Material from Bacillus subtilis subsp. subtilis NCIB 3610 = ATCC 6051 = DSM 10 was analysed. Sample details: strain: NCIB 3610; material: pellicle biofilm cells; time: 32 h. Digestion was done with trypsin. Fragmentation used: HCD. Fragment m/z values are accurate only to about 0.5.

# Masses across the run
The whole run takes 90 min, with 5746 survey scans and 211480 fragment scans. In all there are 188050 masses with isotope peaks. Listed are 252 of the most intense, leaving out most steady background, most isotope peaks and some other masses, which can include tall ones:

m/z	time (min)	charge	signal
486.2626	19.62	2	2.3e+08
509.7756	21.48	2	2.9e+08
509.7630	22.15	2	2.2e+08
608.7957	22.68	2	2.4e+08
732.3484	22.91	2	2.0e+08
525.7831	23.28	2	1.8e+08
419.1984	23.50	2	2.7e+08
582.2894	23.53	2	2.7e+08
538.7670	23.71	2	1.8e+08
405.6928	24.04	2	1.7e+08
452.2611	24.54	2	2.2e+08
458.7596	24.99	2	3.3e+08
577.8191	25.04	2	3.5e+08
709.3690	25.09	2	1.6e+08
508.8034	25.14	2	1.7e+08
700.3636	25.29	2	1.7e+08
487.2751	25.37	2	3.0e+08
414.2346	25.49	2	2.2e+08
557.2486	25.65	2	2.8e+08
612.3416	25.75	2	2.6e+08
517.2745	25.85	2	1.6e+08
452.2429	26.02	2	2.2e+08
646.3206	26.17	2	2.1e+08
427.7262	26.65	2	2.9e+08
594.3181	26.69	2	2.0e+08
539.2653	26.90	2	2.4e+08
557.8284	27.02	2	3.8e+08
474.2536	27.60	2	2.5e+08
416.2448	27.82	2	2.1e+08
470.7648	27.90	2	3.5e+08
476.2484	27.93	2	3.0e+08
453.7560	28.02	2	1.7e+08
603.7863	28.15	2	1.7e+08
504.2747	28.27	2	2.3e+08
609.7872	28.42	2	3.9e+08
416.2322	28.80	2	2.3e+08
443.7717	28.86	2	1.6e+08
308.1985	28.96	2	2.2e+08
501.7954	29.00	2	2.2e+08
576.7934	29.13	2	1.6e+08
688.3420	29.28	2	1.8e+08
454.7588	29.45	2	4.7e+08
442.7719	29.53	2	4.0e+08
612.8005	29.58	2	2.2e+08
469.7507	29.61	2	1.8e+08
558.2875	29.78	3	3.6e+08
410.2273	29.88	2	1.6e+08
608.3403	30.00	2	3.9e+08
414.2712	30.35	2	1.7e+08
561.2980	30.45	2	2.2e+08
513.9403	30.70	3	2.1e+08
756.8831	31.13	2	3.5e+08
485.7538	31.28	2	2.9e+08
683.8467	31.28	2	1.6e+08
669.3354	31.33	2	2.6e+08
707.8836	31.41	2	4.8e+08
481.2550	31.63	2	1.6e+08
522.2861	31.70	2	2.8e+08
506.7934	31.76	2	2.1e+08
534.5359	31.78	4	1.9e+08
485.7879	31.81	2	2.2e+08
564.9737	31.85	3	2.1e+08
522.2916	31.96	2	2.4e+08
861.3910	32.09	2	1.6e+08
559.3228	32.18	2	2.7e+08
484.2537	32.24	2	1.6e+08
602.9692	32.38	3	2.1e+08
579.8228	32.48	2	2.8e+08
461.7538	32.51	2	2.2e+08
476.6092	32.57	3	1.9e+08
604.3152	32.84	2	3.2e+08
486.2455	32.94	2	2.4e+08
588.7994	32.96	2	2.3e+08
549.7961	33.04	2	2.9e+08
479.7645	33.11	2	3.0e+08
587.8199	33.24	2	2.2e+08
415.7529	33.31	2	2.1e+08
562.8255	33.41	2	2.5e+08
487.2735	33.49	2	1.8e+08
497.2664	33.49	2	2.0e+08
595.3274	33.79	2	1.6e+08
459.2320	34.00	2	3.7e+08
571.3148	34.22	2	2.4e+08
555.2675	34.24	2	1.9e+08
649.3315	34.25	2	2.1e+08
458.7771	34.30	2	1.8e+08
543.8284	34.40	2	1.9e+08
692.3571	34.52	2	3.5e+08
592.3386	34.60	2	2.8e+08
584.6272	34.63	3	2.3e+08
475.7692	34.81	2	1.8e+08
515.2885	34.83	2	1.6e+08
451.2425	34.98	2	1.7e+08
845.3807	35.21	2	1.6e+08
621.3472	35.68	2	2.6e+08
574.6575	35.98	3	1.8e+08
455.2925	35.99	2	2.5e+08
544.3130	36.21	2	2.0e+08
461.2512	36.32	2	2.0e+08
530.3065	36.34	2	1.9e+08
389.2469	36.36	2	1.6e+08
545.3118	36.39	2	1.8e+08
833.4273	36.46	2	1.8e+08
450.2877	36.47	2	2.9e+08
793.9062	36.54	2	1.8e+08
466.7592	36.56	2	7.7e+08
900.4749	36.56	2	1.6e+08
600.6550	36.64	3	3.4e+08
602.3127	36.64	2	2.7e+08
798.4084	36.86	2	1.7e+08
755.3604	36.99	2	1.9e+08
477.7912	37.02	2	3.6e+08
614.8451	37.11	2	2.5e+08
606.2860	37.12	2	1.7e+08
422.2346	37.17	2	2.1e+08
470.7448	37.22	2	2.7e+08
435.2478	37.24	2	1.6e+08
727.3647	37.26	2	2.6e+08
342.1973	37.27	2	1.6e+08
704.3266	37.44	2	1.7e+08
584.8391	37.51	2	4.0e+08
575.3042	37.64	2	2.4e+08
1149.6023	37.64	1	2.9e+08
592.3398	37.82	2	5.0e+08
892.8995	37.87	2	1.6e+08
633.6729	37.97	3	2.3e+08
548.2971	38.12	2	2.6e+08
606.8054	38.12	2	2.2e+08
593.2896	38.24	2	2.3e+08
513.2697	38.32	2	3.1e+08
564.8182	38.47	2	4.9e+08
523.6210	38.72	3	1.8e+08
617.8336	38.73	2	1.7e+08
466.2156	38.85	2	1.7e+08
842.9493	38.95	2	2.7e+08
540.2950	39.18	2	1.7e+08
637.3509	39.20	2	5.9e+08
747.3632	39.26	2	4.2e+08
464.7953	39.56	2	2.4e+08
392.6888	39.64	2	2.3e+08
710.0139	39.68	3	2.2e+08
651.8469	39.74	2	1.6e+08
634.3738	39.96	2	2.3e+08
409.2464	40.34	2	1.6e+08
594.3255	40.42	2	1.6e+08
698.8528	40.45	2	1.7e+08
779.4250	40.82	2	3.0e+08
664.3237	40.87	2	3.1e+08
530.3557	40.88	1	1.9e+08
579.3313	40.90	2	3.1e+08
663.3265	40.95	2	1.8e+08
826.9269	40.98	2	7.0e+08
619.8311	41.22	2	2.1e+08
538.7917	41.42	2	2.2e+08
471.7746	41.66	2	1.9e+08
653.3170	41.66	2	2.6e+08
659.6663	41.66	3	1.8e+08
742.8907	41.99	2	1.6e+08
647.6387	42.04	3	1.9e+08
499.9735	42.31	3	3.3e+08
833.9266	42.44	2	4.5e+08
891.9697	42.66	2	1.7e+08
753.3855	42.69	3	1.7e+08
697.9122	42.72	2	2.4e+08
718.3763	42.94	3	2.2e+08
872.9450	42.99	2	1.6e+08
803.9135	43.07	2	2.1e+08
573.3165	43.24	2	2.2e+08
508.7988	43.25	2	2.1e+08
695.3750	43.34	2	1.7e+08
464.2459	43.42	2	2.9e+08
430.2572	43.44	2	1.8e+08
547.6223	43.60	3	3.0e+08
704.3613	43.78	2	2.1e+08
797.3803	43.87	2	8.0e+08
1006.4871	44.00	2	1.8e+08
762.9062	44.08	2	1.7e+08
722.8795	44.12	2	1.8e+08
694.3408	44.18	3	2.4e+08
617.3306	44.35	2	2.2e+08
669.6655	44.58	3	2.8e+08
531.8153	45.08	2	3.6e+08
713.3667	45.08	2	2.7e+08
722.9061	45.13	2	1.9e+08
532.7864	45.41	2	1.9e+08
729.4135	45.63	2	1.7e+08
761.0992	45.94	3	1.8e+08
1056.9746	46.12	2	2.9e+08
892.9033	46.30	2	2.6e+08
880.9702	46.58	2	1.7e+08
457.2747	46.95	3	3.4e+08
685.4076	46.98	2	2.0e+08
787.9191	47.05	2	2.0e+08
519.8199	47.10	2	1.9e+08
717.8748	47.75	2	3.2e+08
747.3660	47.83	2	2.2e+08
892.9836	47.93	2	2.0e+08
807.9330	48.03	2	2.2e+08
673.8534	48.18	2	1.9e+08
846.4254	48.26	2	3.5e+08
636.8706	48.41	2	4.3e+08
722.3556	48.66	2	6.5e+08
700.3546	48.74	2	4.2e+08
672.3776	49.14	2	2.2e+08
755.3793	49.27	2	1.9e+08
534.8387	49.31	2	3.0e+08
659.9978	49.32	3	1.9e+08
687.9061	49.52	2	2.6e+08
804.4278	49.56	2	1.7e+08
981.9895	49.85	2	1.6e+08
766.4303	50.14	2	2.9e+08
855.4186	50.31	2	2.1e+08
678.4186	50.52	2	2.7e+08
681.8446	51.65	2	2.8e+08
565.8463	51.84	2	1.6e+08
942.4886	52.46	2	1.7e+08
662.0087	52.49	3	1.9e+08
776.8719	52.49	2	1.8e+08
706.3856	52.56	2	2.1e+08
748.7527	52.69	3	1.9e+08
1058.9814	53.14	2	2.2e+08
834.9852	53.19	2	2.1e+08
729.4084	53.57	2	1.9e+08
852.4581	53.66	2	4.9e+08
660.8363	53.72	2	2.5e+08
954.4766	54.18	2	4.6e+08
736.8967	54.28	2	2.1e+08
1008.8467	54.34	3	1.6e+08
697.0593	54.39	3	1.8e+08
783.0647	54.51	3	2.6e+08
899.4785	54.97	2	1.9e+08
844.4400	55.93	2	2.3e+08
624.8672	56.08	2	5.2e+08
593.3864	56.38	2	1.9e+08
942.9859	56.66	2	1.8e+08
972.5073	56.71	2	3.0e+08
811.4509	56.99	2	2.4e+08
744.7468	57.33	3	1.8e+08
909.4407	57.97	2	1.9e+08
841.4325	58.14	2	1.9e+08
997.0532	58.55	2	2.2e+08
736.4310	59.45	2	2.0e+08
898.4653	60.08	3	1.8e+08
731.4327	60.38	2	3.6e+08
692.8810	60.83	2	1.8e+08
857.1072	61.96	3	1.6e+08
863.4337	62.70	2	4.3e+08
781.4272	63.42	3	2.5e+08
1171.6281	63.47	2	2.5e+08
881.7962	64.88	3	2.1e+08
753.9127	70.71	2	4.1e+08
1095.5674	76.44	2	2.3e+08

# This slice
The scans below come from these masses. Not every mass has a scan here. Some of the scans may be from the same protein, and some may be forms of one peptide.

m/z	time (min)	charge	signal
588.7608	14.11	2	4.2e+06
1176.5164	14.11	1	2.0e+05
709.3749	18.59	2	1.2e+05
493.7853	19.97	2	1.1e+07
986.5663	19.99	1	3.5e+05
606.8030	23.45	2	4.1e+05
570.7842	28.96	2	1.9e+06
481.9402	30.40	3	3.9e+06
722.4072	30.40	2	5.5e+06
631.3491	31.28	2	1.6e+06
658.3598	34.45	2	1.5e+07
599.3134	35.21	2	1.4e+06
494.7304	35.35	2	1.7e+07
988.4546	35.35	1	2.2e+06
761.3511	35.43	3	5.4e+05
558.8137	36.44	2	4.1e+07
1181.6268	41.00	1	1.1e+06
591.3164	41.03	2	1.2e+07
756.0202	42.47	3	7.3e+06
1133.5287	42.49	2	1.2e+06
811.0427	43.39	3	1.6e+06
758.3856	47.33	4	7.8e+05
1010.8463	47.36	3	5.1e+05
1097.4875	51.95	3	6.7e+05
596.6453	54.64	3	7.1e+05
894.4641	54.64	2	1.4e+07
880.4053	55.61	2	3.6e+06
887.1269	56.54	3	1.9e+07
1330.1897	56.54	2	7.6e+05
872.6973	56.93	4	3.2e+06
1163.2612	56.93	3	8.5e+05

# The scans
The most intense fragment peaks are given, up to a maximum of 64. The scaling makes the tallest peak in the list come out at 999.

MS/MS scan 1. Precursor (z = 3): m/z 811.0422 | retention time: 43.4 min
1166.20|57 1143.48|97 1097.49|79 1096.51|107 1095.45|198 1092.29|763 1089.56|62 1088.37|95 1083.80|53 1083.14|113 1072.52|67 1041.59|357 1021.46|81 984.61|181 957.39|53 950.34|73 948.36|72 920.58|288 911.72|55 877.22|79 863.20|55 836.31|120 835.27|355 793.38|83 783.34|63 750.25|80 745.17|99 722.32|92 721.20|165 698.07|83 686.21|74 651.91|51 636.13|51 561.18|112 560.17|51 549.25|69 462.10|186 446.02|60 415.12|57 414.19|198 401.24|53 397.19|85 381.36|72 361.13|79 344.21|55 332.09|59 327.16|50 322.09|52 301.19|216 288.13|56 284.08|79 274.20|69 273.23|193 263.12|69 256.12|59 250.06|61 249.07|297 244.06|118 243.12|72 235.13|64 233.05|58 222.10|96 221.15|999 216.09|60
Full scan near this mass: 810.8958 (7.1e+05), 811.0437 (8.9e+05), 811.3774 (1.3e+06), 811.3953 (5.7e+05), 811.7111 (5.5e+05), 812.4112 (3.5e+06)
Peak identities:
a(2) 221.15
b(2) 249.07
a(3) 322.09
b(3)-H2O 332.09
y(2) 361.13
b(4)-H2O 446.02
y(3) 462.10
y(4) 561.18
y(5) 721.20
y(5) 13C 722.32
y(6) 835.27
y(6) 13C 836.31
y(15) 2+ 920.58
y(7) 948.36
y(16) 2+ 984.61
b(9) 1021.46
y(17) 2+ 1041.59
y(18) 2+ 1092.29
y(8) 1095.45
y(8) 13C 1096.51
Proposed sequence: TFTNQSGEREADFINC(+57.02)VTWR
How sure: 0.99
From: Single-stranded DNA-binding protein A (ssbA, P37455)

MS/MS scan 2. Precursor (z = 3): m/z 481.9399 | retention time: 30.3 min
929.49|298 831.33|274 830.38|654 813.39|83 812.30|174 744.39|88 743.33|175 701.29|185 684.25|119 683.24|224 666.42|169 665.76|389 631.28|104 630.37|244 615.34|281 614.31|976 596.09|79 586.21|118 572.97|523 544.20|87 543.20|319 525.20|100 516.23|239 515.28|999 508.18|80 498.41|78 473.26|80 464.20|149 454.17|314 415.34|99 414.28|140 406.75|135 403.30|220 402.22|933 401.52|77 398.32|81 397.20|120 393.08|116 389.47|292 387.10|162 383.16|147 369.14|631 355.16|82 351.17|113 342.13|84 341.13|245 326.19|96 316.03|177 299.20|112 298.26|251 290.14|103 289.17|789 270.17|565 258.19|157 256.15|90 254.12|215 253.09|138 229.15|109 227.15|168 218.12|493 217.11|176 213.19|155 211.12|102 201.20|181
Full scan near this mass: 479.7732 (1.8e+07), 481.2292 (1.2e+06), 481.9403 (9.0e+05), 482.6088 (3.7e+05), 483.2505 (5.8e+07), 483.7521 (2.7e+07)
Peak identities:
b(2)-NH3 211.12
y(2) 218.12
y(5) 2+ 258.19
y(3) 289.17
b(7) 2+ 351.17
b(4)-NH3 397.20
y(4) 402.22
y(4) 13C 403.30
b(8)-H2O 2+ or y(8)-H2O 2+ 406.75
b(4) 414.28
y(5)-NH3 498.41
y(5) 515.28
y(5) 13C 516.23
b(5)-H2O 525.20
b(5) 543.20
b(5) 13C 544.20
b(6) or y(6) 614.31
b(7) 701.29
y(7) 743.33
y(7) 13C 744.39
b(8)-H2O 812.30
b(8)-H2O 13C 813.39
b(8) or y(8) 830.38
b(9) 929.49
Proposed sequence: KVGEEASEVIIAAK
How sure: 0.99
From: Histidine biosynthesis bifunctional protein HisIE (hisI, O34912)

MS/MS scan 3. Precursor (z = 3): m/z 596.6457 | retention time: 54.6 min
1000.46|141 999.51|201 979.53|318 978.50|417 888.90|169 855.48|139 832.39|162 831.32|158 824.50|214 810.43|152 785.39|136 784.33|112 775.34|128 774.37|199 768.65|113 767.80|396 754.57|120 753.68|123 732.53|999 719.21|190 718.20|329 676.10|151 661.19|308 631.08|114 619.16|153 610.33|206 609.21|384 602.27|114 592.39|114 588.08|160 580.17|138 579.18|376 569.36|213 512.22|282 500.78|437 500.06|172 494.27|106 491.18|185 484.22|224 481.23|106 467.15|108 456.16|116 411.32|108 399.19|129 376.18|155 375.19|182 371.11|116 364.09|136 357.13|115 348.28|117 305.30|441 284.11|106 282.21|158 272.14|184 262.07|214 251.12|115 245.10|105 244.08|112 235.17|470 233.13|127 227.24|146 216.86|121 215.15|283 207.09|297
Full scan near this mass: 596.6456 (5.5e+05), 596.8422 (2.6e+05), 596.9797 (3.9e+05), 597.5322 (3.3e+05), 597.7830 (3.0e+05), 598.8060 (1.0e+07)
Peak identities:
b(2)-H2O 244.08
b(2) 262.07
y(3) 305.30
y(4) 376.18
y(5) 491.18
y(6)-NH3 602.27
y(6) 619.16
y(7) 718.20
y(7) 13C 719.21
y(10) 999.51
y(10) 13C 1000.46
Proposed sequence: FNEDGLIPAIVQDAASK
How sure: 0.99
From: Histidine biosynthesis bifunctional protein HisIE (hisI, O34912)

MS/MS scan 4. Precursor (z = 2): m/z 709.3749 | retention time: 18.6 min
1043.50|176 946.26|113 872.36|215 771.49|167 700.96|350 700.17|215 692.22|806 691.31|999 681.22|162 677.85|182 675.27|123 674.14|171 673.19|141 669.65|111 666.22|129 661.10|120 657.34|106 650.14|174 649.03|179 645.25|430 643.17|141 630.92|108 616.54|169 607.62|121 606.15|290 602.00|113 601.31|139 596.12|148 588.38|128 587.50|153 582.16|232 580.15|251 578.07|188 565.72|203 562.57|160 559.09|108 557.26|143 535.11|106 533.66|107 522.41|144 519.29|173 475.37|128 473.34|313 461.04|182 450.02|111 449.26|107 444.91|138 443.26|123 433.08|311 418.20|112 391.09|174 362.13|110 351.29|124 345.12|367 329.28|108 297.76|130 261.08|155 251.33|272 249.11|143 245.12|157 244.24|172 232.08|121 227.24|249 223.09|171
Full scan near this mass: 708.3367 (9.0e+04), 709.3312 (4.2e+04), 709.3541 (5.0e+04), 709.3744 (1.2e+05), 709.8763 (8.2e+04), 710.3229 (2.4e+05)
Peak identities:
y(3) 345.12
y(4) 473.34
y(10) 2+ 522.41
y(11) 2+ or b(12) 2+ 565.72
y(12) 2+ 616.54
y(6) 643.17
precursor-H2O 2+ 700.17
y(7) 771.49
y(8) 872.36
y(10) 1043.50
Proposed sequence: GETSGNTQAVKGIR
How sure: 0.90
From: Histidine biosynthesis bifunctional protein HisIE (hisI, O34912)

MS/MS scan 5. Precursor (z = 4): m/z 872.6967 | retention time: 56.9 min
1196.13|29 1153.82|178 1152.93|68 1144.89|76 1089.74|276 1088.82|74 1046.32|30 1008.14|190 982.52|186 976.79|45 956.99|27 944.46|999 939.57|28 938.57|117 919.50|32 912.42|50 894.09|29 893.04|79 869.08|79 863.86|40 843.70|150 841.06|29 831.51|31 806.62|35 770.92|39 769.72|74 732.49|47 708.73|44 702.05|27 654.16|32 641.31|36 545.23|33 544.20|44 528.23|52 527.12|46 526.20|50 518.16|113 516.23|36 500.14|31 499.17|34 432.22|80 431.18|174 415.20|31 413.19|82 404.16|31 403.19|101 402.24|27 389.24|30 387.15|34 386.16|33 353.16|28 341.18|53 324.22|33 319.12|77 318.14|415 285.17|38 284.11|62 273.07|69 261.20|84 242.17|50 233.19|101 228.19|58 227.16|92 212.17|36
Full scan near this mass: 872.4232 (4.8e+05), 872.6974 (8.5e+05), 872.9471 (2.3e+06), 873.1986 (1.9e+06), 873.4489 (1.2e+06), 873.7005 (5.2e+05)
Peak identities:
b(3) 318.14
y(3) 389.24
a(4) 403.19
b(4)-H2O 413.19
b(4) 431.18
y(4) 518.16
b(5) 544.20
b(6)-NH3 641.31
y(6) 732.49
y(24) 3+ 944.46
y(25) 3+ 982.52
Proposed sequence: GLFIINPEGELQYQTVFHNNIGRDVDETLR
How sure: 0.90
From: Putative peroxiredoxin YkuU (ykuU, O34564)

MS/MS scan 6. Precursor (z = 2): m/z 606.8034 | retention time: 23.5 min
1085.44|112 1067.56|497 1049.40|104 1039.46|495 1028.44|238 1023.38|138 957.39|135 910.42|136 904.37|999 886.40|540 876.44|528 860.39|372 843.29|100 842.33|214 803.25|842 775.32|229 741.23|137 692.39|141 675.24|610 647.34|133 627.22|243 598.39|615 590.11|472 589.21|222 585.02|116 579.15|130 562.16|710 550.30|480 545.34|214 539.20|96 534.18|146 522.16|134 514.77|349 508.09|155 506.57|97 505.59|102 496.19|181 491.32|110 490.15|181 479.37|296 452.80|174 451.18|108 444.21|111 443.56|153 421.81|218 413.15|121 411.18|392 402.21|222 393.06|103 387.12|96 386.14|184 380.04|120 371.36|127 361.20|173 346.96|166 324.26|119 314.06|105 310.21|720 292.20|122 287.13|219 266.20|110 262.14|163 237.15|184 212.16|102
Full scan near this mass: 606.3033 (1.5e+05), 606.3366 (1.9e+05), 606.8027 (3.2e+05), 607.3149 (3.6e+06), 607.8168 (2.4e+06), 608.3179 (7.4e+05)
Peak identities:
y(2) 262.14
y(5) 2+ 314.06
y(3) 361.20
y(6) 2+ or b(4) 371.36
y(7) 2+ 421.81
y(8) 2+ 479.37
y(4) 490.15
y(9) 2+ 514.77
y(10) 2+ 550.30
y(5) 627.22
y(6) 741.23
y(7) 842.33
y(7) 13C 843.29
y(8) 957.39
y(9) 1028.44
Proposed sequence: LAADTNHEVSR
How sure: 0.99
From: Putative peroxiredoxin YkuU (ykuU, O34564)

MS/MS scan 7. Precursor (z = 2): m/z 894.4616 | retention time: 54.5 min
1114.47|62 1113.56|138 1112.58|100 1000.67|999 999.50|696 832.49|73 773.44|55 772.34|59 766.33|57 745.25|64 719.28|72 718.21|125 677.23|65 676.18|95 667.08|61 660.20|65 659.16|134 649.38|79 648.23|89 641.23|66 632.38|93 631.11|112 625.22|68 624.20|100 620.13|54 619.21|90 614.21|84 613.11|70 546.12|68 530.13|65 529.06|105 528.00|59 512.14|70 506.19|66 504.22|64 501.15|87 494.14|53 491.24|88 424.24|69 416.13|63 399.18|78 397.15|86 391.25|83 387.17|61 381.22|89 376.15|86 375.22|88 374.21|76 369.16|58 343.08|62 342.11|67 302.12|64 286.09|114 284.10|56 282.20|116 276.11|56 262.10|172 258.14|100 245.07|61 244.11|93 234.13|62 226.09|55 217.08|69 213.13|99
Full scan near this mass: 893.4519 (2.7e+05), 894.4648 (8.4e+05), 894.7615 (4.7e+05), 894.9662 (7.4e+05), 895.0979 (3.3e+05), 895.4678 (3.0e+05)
Same neutral mass as scan 3, in a different charge state and at about the same time. The peaks in common include that scan's b(2), y(4), y(5), y(6), y(7) and y(10).
Peak identities:
y(2)-NH3 217.08
b(2)-H2O 244.11
b(2) 262.10
b(3)-NH3 374.21
y(4) 376.15
b(3) 391.25
y(8) 2+ 416.13
y(5) 491.24
b(4) 506.19
b(5)-NH3 546.12
y(6) 619.21
a(6) 648.23
b(6)-NH3 659.16
b(6)-NH3 13C 660.20
b(6) 676.18
y(7) 718.21
y(7) 13C 719.28
b(7)-NH3 772.34
y(10) 999.50
y(11) 1112.58
Proposed sequence: FNEDGLIPAIVQDAASK
How sure: 0.99
From: Histidine biosynthesis bifunctional protein HisIE (hisI, O34912)

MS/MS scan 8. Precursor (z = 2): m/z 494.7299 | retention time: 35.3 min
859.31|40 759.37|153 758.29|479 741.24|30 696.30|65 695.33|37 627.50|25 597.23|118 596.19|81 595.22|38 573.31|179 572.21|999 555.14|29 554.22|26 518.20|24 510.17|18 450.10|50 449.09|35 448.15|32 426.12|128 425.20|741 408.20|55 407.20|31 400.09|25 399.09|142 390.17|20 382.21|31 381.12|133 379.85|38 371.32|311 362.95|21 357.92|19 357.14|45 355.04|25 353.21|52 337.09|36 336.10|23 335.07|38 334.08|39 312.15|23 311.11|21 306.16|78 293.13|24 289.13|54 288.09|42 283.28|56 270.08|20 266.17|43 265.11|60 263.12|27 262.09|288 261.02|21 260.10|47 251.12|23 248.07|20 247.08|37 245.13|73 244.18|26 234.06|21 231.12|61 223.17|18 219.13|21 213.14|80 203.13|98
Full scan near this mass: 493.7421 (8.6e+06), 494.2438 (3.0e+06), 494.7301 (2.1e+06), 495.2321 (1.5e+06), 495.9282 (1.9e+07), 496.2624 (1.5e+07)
Peak identities:
a(2) 203.13
b(2) 231.12
y(2)-H2O 244.18
y(2)-NH3 245.13
y(2) 262.09
b(3)-H2O 399.09
b(3)-H2O 13C 400.09
y(3)-H2O 407.20
y(3) 425.20
y(3) 13C 426.12
y(4)-H2O 554.22
y(4) 572.21
y(4) 13C 573.31
y(5)-NH3 741.24
y(5) 758.29
y(5) 13C 759.37
y(6) 859.31
Proposed sequence: ETWFYSR
How sure: 0.99
From: Histidine biosynthesis bifunctional protein HisIE (hisI, O34912)

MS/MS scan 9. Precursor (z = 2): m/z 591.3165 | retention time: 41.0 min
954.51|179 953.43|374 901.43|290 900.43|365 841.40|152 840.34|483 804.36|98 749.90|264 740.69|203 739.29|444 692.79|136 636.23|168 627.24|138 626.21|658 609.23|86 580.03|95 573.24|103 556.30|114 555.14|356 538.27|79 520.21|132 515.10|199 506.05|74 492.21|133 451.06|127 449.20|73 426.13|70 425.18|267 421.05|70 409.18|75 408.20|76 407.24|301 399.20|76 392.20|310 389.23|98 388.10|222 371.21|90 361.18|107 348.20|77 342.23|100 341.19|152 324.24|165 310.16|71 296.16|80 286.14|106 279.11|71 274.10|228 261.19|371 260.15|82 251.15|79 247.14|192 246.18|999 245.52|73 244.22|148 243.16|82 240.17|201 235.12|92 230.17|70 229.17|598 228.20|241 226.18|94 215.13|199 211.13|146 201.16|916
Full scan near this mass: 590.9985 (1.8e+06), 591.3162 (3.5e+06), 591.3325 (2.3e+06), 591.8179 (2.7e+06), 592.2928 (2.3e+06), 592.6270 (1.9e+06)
Peak identities:
a(2) 201.16
b(2)-H2O 211.13
b(2) 229.17
y(2)-H2O 243.16
y(2) 261.19
y(3) 392.20
b(4)-H2O 425.18
b(5)-H2O 538.27
y(4) 555.14
y(5)-NH3 or b(6)-H2O 609.23
y(5) 626.21
y(6) 739.29
y(7) 840.34
y(7) 13C 841.40
y(8) 953.43
y(8) 13C 954.51
Proposed sequence: EVLTLAYMNK
How sure: 0.99
From: Histidine biosynthesis bifunctional protein HisIE (hisI, O34912)

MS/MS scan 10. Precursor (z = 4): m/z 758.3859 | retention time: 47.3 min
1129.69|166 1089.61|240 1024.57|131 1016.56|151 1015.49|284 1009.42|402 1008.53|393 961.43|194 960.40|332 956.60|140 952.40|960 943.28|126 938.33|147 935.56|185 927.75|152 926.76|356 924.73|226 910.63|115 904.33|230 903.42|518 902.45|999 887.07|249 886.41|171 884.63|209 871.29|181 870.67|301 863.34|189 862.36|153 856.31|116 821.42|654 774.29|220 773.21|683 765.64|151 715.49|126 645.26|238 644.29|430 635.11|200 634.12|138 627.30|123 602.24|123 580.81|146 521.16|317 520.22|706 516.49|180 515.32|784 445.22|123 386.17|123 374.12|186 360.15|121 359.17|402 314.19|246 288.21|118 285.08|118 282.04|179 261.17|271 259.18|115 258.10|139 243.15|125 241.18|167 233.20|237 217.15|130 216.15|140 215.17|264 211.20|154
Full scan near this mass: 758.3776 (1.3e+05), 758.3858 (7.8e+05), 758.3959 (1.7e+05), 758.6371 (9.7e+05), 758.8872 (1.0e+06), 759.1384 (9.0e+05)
Peak identities:
b(2)-H2O 243.15
y(5) 2+ 258.10
b(2) 261.17
y(2) 288.21
y(3) 359.17
y(3) 13C 360.15
b(3) 374.12
b(4) 445.22
y(5) 515.32
y(5) 13C 516.49
y(6)-NH3 627.30
y(6) 644.29
y(6) 13C 645.26
y(7) 773.21
y(7) 13C 774.29
y(8) 902.45
y(8) 13C 903.42
y(16) 2+ 910.63
b(17) 2+ 952.40
y(17) 2+ 960.40
b(18) 2+ 1008.53
y(9) 1015.49
y(9) 13C 1016.56
y(18) 2+ 1024.57
b(20) 2+ 1129.69
Proposed sequence: YPLAADTNHEVSREYGVLIEEEGVALR
How sure: 0.99
From: Putative peroxiredoxin YkuU (ykuU, O34564)

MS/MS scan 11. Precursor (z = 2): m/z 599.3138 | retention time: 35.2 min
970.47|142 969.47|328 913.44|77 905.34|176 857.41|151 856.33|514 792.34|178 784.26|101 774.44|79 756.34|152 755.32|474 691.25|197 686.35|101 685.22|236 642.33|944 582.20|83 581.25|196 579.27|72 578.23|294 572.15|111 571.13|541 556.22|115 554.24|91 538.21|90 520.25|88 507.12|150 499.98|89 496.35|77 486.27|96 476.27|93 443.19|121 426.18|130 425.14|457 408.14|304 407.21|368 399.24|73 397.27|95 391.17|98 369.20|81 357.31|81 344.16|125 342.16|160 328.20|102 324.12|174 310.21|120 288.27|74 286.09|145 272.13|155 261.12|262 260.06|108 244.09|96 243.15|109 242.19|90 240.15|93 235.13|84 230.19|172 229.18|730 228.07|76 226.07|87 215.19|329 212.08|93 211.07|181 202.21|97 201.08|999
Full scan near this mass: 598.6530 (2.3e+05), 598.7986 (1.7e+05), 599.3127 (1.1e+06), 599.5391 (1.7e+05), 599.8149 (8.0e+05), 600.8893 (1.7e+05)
Relative to scan 9, this peptide measures about 15.99 Da heavier. Recurring here: that scan's b(2) and y(2). Moved by the same mass: scan 9's y(4) to 571.13, y(5) to 642.33, y(6) to 755.32, y(7) to 856.33, y(8) to 969.47.
Peak identities:
a(2) 201.08
b(2)-H2O 211.07
b(2) 229.18
y(2)-H2O 243.15
y(2) 261.12
b(3)-H2O 324.12
b(3) 342.16
y(3)-NH3 391.17
b(4)-H2O 425.14
b(4)-H2O 13C 426.18
b(4) 443.19
b(5)-H2O 538.21
y(4)-NH3 554.24
b(5) 556.22
y(4) 571.13
y(4) 13C 572.15
y(5) 642.33
y(6) 755.32
y(6) 13C 756.34
y(7) 856.33
y(7) 13C 857.41
y(8) 969.47
y(8) 13C 970.47
Proposed sequence: EVLTLAYM(+15.99)NK
How sure: 0.99
From: Histidine biosynthesis bifunctional protein HisIE (hisI, O34912)

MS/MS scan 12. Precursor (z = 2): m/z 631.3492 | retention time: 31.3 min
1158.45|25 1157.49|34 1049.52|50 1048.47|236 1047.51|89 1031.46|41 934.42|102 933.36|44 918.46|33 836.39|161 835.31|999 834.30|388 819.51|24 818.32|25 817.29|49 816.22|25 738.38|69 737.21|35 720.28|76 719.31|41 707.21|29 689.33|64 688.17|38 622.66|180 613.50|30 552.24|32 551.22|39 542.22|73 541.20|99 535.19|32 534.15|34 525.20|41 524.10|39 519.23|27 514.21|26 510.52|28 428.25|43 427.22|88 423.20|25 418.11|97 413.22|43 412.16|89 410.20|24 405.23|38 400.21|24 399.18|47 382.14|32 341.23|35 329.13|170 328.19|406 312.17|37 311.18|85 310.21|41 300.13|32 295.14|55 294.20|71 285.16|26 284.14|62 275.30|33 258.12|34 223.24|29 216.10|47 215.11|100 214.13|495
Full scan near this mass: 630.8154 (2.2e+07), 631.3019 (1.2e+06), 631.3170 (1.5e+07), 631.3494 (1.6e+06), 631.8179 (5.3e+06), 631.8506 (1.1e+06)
Peak identities:
y(2)-NH3 258.12
y(2) 275.30
b(3)-H2O 311.18
b(5)-H2O 524.10
b(5)-NH3 525.20
precursor-H2O 2+ 622.66
y(6) 720.28
Proposed sequence: QAENVANFLKK
How sure: 0.80
Not ruled out: QAEVNANFLKK - 0.10
Two adjacent residues could be the other way round.
From: Single-stranded DNA-binding protein A (ssbA, P37455), if the peptide is right

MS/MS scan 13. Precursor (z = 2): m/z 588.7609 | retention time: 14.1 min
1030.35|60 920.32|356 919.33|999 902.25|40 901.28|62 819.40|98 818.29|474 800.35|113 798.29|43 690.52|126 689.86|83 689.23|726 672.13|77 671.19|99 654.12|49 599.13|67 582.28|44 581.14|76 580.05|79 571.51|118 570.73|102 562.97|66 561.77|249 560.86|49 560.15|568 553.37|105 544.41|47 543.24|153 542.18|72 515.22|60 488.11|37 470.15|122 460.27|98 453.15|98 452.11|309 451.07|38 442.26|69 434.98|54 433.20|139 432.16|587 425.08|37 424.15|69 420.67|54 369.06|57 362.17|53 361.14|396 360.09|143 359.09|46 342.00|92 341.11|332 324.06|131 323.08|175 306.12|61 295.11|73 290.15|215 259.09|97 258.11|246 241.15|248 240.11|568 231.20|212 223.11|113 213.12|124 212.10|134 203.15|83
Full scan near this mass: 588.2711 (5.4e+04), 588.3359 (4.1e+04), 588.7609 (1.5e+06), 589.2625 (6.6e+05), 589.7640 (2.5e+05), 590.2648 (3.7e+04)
Peak identities:
b(2)-H2O 240.11
b(2) 258.11
y(2) 290.15
b(3)-H2O 341.11
b(3) 359.09
y(3) 361.14
y(3) 13C 362.17
y(4) 432.16
y(4) 13C 433.20
y(8) 2+ or a(4) 460.27
b(4)-H2O 470.15
b(4) 488.11
y(9)-H2O 2+ 515.22
y(5)-H2O 542.18
y(5)-NH3 543.24
y(5)-NH3 13C 544.41
y(5) 560.15
b(5)-H2O 599.13
y(6)-H2O 671.19
y(6) 689.23
b(7)-H2O 798.29
y(7)-H2O 800.35
y(7) 818.29
y(7) 13C 819.40
y(8)-H2O 901.28
y(8) 919.33
y(8) 13C 920.32
y(9)-NH3 1030.35
Proposed sequence: EQTEEQAADR
How sure: 0.99
From: Histidine biosynthesis bifunctional protein HisIE (hisI, O34912)

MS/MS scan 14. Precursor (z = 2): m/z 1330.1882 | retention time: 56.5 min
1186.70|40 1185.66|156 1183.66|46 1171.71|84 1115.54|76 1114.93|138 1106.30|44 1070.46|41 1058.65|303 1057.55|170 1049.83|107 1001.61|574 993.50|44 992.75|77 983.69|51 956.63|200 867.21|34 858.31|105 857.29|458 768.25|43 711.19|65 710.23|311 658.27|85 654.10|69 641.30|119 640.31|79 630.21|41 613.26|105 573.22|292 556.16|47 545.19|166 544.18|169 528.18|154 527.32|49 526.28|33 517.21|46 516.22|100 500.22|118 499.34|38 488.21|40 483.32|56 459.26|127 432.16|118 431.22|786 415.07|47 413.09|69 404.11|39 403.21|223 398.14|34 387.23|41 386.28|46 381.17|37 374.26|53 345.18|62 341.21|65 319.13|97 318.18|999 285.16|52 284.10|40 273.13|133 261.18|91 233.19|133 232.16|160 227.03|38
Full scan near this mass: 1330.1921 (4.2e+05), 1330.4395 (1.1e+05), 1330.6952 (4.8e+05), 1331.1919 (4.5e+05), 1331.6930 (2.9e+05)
Compared with scan 5, this peptide measures about 828.40 Da lighter. The peaks in common include that scan's b(3), b(4) and b(5).
Peak identities:
y(2) 232.16
b(3) 318.18
y(3) 345.18
a(4) 403.21
b(4) 431.22
b(4) 13C 432.16
y(4) 459.26
a(5) 516.22
b(5)-H2O 526.28
b(5) 544.18
y(5) 573.22
b(6)-H2O 640.31
b(6)-NH3 641.30
b(6) 658.27
y(6) 710.23
y(6) 13C 711.19
y(7) 857.29
y(7) 13C 858.31
y(8) 956.63
y(17) 2+ 1001.61
y(9) 1057.55
y(18) 2+ 1058.65
b(10) 1070.46
y(19) 2+ 1114.93
y(20) 2+ 1171.71
b(11) 1183.66
y(10) 1185.66
y(10) 13C 1186.70
Proposed sequence: GLFIINPEGELQYQTVFHNNIGR
How sure: 0.99
From: Putative peroxiredoxin YkuU (ykuU, O34564)

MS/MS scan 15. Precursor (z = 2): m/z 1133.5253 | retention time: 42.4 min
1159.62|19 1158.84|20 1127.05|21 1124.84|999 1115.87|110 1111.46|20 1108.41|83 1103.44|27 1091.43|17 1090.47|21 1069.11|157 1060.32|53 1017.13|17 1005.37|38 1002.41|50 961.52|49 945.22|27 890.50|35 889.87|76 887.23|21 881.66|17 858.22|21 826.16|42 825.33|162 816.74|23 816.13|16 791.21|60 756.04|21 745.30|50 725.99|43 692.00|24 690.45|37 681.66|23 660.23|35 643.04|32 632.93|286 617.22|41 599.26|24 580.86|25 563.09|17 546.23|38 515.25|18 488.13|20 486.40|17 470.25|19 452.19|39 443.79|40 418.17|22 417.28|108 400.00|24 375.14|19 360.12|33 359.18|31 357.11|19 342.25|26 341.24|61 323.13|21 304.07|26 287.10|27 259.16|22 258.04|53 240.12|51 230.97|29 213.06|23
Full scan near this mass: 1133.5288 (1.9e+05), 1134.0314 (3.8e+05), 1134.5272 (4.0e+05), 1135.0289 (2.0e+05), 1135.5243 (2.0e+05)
Peak identities:
b(2)-H2O 240.12
b(2) 258.04
y(2)-NH3 287.10
y(2) 304.07
b(3)-H2O 341.24
b(3) 359.18
y(3) 417.28
y(3) 13C 418.17
y(4) 546.23
b(5)-H2O 599.26
b(5) 617.22
y(10) 2+ 632.93
y(5) 660.23
y(11) 2+ 690.45
y(12) 2+ 725.99
b(6) 745.30
y(6) 791.21
y(14) 2+ 825.33
y(15) 2+ 889.87
y(8) 961.52
b(9) 1002.41
y(18) 2+ 1069.11
y(9)-H2O 1090.47
y(9) 1108.41
precursor-H2O 2+ 1124.84
Proposed sequence: EQTEEQAADRFGIMNELER
How sure: 0.99
From: Histidine biosynthesis bifunctional protein HisIE (hisI, O34912)

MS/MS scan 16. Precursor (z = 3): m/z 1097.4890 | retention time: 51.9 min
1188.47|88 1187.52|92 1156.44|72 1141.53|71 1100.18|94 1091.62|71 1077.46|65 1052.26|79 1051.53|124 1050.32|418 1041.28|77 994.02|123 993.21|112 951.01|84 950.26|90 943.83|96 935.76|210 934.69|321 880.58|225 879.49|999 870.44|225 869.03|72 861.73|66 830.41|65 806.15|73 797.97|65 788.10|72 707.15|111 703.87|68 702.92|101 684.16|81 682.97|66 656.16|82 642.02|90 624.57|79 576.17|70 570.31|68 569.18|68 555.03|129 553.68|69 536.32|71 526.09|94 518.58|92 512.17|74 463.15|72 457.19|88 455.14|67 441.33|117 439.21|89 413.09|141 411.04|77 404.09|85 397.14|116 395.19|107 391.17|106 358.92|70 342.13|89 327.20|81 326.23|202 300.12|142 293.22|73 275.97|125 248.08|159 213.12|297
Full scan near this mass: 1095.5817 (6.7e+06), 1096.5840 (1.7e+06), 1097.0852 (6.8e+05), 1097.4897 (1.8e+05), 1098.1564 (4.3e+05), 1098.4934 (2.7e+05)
Peak identities:
y(2) 248.08
y(3) 395.19
a(3) 411.04
b(3) 439.21
a(4) or y(9) 2+ 526.09
y(4) 555.03
y(5) 642.02
y(15) 2+ 830.41
y(17)-H2O 2+ or y(17)-NH3 2+ 934.69
y(17) 2+ 943.83
y(18) 2+ 993.21
y(9) 1050.32
b(9)-NH3 1077.46
precursor-H2O 3+ 1091.62
y(10) 1187.52
Proposed sequence: YDC(+57.02)DQDALLVLVEPSGPAC(+57.02)HTGSYSC(+57.02)FTK
How sure: 0.60
Not ruled out: YDC(+57.02)DQDALIVLVEPSGPAC(+57.02)HTGSYSC(+57.02)FTK - 0.25
I/L variants: identical fragment masses.
From: Histidine biosynthesis bifunctional protein HisIE (hisI, O34912)

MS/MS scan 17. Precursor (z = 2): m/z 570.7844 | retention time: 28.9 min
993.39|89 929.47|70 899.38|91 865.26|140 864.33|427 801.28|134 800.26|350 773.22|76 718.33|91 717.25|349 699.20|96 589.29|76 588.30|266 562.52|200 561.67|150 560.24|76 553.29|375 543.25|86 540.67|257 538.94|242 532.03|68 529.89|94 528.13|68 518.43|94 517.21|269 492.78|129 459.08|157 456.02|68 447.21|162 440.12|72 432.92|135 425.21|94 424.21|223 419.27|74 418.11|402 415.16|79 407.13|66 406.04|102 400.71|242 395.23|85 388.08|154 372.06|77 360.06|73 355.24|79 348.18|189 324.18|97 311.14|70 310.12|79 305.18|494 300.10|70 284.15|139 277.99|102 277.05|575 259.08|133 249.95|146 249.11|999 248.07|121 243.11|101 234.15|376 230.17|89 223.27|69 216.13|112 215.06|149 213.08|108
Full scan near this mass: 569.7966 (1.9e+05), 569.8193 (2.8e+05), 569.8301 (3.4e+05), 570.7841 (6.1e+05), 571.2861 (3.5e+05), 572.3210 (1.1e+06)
Peak identities:
y(2) 234.15
a(2) 249.11
b(2)-H2O or y(5) 2+ 259.08
b(2) 277.05
y(3) 305.18
b(3)-H2O 406.04
y(4) 418.11
y(4) 13C 419.27
b(3) 424.21
y(8) 2+ 432.92
y(5) 517.21
b(4) 553.29
precursor-H2O 2+ 561.67
y(6) 588.30
y(6) 13C 589.29
y(7) 717.25
y(7) 13C 718.33
y(8) 864.33
y(8) 13C 865.26
y(9) 993.39
Proposed sequence: FEM(+15.99)EAVLASK
How sure: 0.99
From: Putative peroxiredoxin YkuU (ykuU, O34564)

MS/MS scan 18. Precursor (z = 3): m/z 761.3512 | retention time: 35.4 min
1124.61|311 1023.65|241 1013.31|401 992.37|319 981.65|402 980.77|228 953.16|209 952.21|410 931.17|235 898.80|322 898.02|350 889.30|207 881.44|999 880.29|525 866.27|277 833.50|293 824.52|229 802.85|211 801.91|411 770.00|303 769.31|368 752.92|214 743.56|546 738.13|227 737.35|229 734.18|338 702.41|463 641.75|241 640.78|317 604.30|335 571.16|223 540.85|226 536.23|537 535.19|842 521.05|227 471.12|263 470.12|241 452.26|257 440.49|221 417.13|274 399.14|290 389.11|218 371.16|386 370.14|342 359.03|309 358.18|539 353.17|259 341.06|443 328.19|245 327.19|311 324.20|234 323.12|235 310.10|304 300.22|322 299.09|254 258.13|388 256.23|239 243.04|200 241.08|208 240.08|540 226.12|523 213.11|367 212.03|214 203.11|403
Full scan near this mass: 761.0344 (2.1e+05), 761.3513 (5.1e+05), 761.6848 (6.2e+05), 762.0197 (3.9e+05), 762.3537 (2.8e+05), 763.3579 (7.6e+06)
Compared with scan 15, the neutral mass is about 16.00 Da heavier. Recurring here: scan 15's b(2) and y(3). Shifted by that mass, divided by the ion's charge: scan 15's y(9) to 1124.61, y(10) 2+ to 640.78, y(12) 2+ to 734.18, y(14) 2+ to 833.50, y(15) 2+ to 898.02.
Peak identities:
b(2) 258.13
y(3)-H2O 399.14
y(3) 417.13
b(4)-H2O 470.12
b(4)-NH3 471.12
y(10) 2+ 640.78
y(12) 2+ 734.18
y(13) 2+ 769.31
y(14)-H2O 2+ 824.52
y(14) 2+ 833.50
y(15) 2+ 898.02
y(17) 2+ 1013.31
y(9) 1124.61
Proposed sequence: EQTEEQAADRFGIM(+15.99)NELER
How sure: 0.99
From: Histidine biosynthesis bifunctional protein HisIE (hisI, O34912)

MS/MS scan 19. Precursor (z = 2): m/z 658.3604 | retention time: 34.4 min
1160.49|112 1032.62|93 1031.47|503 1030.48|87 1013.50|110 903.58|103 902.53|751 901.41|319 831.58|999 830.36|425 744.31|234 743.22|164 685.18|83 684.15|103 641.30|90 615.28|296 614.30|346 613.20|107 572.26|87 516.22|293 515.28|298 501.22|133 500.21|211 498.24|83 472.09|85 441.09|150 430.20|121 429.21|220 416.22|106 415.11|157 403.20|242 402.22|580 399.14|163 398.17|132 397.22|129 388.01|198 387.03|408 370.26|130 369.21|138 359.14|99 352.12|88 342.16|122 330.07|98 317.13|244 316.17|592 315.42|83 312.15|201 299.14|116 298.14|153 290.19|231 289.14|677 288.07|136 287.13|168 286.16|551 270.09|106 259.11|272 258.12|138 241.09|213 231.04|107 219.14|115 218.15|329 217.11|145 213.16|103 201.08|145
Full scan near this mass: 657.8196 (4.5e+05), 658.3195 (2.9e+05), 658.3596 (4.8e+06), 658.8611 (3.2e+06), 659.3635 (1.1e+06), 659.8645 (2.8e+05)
Against scan 2, the neutral mass is about 128.09 Da lighter. Shared peaks include scan 2's y(2), y(3), y(4), y(5) and y(7). Moved by the same mass: scan 2's b(4) to 286.16 (b(3) here), b(5) to 415.11 (b(4) here).
Peak identities:
y(2)-NH3 201.08
y(2) 218.15
a(3) 258.12
b(3) 286.16
y(3) 289.14
b(4)-H2O 397.22
y(4) 402.22
b(4) 415.11
y(5)-NH3 498.24
y(5) 515.28
y(6) 614.30
b(7)-H2O 684.15
y(7) 743.22
y(8) 830.36
y(9) 901.41
y(10)-NH3 1013.50
y(10) 1030.48
Proposed sequence: VGEEASEVIIAAK
How sure: 0.99
From: Histidine biosynthesis bifunctional protein HisIE (hisI, O34912)

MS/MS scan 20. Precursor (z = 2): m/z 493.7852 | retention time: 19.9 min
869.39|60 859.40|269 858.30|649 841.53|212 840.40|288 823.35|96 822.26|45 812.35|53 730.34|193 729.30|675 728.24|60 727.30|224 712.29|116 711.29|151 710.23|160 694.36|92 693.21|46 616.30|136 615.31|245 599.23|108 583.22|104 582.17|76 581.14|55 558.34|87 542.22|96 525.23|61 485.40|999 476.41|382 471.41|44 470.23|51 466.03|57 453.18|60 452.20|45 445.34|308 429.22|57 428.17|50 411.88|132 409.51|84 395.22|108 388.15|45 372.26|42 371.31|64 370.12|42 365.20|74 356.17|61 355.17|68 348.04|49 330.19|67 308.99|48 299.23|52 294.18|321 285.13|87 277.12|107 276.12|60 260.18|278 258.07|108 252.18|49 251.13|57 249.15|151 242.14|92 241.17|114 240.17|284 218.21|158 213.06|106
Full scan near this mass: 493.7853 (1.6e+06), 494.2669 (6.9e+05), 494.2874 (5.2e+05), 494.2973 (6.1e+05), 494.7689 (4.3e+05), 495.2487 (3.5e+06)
Peak identities:
b(2) 258.07
y(2) 260.18
b(3)-NH3 355.17
y(7) 2+ 365.20
y(3)-H2O 370.12
y(3) 388.15
y(4)-NH3 428.17
b(4) 429.22
y(4) 445.34
b(5)-NH3 525.23
b(5) 542.22
y(5) 558.34
b(6)-H2O 581.14
b(6)-NH3 582.17
b(6) 599.23
y(6) 615.31
b(7)-NH3 710.23
b(7) 727.30
b(7) 13C 728.24
y(7) 729.30
y(7) 13C 730.34
a(8) 812.35
b(8)-NH3 823.35
b(8) 840.40
y(8) 858.30
y(8) 13C 859.40
Proposed sequence: KENGLGQLK
How sure: 0.99
From: Putative peroxiredoxin YkuU (ykuU, O34564)

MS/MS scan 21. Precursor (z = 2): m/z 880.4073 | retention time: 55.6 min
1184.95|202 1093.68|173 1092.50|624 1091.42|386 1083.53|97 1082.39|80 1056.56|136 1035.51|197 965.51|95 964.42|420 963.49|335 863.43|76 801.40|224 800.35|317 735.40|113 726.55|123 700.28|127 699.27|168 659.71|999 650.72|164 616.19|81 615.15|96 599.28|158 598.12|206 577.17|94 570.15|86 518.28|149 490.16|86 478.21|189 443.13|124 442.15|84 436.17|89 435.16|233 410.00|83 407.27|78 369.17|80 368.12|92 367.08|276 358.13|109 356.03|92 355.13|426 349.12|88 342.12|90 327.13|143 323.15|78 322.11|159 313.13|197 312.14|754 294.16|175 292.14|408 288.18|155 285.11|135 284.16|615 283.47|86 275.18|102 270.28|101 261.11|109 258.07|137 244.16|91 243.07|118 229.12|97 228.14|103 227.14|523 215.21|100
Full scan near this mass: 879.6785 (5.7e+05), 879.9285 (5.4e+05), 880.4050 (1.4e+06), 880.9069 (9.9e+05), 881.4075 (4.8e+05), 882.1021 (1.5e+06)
Peak identities:
a(3) 284.16
b(3) 312.14
y(2) 322.11
y(3) 435.16
y(3) 13C 436.17
b(4) 443.13
y(4) 598.12
y(11) 2+ 659.71
y(5) 699.27
y(6) 800.35
y(7) 963.49
y(9) 1091.42
Proposed sequence: (-17.03)-QAEMPEGAYTTYLFR
How sure: 0.99
From: Histidine biosynthesis bifunctional protein HisIE (hisI, O34912)

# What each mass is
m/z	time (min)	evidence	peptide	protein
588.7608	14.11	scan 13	EQTEEQAADR	hisI
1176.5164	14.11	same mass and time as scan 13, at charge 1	EQTEEQAADR	hisI
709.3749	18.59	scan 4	GETSGNTQAVKGIR	hisI
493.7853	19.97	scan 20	KENGLGQLK	ykuU
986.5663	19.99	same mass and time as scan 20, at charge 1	KENGLGQLK	ykuU
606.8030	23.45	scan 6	LAADTNHEVSR	ykuU
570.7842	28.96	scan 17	FEM(+15.99)EAVLASK	ykuU
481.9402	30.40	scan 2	KVGEEASEVIIAAK	hisI
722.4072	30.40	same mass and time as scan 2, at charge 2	KVGEEASEVIIAAK	hisI
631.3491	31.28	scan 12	QAENVANFLKK (uncertain)	ssbA, if the peptide is right
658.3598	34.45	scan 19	VGEEASEVIIAAK	hisI
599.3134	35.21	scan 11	EVLTLAYM(+15.99)NK	hisI
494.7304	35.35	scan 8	ETWFYSR	hisI
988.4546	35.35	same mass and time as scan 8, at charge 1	ETWFYSR	hisI
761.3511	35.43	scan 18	EQTEEQAADRFGIM(+15.99)NELER	hisI
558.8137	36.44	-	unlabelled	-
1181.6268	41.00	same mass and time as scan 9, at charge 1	EVLTLAYMNK	hisI
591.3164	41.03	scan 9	EVLTLAYMNK	hisI
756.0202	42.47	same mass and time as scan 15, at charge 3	EQTEEQAADRFGIMNELER	hisI
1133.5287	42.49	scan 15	EQTEEQAADRFGIMNELER	hisI
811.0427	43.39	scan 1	TFTNQSGEREADFINC(+57.02)VTWR	ssbA
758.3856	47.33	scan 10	YPLAADTNHEVSREYGVLIEEEGVALR	ykuU
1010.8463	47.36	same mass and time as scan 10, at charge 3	YPLAADTNHEVSREYGVLIEEEGVALR	ykuU
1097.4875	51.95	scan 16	YDC(+57.02)DQDALLVLVEPSGPAC(+57.02)HTGSYSC(+57.02)FTK (I or L uncertain)	hisI
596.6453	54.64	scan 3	FNEDGLIPAIVQDAASK	hisI
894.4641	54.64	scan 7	FNEDGLIPAIVQDAASK	hisI
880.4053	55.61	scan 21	(-17.03)-QAEMPEGAYTTYLFR	hisI
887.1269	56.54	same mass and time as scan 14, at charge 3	GLFIINPEGELQYQTVFHNNIGR	ykuU
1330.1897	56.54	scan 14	GLFIINPEGELQYQTVFHNNIGR	ykuU
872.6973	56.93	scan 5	GLFIINPEGELQYQTVFHNNIGRDVDETLR	ykuU
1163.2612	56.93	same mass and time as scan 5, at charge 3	GLFIINPEGELQYQTVFHNNIGRDVDETLR	ykuU

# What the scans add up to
- Scans 2, 3, 4, 7, 8, 9, 11, 13, 15, 16, 18, 19 and 21: 10 peptides of Histidine biosynthesis bifunctional protein HisIE (hisI, O34912). These scans cover residues 9-35, 46-52, 61-122, 128-142 and 151-164 of its 209 residues.
- Scans 5, 6, 10, 14, 17 and 20: 6 peptides of Putative peroxiredoxin YkuU (ykuU, O34564). These scans cover residues 13-22 and 93-158 of its 180 residues.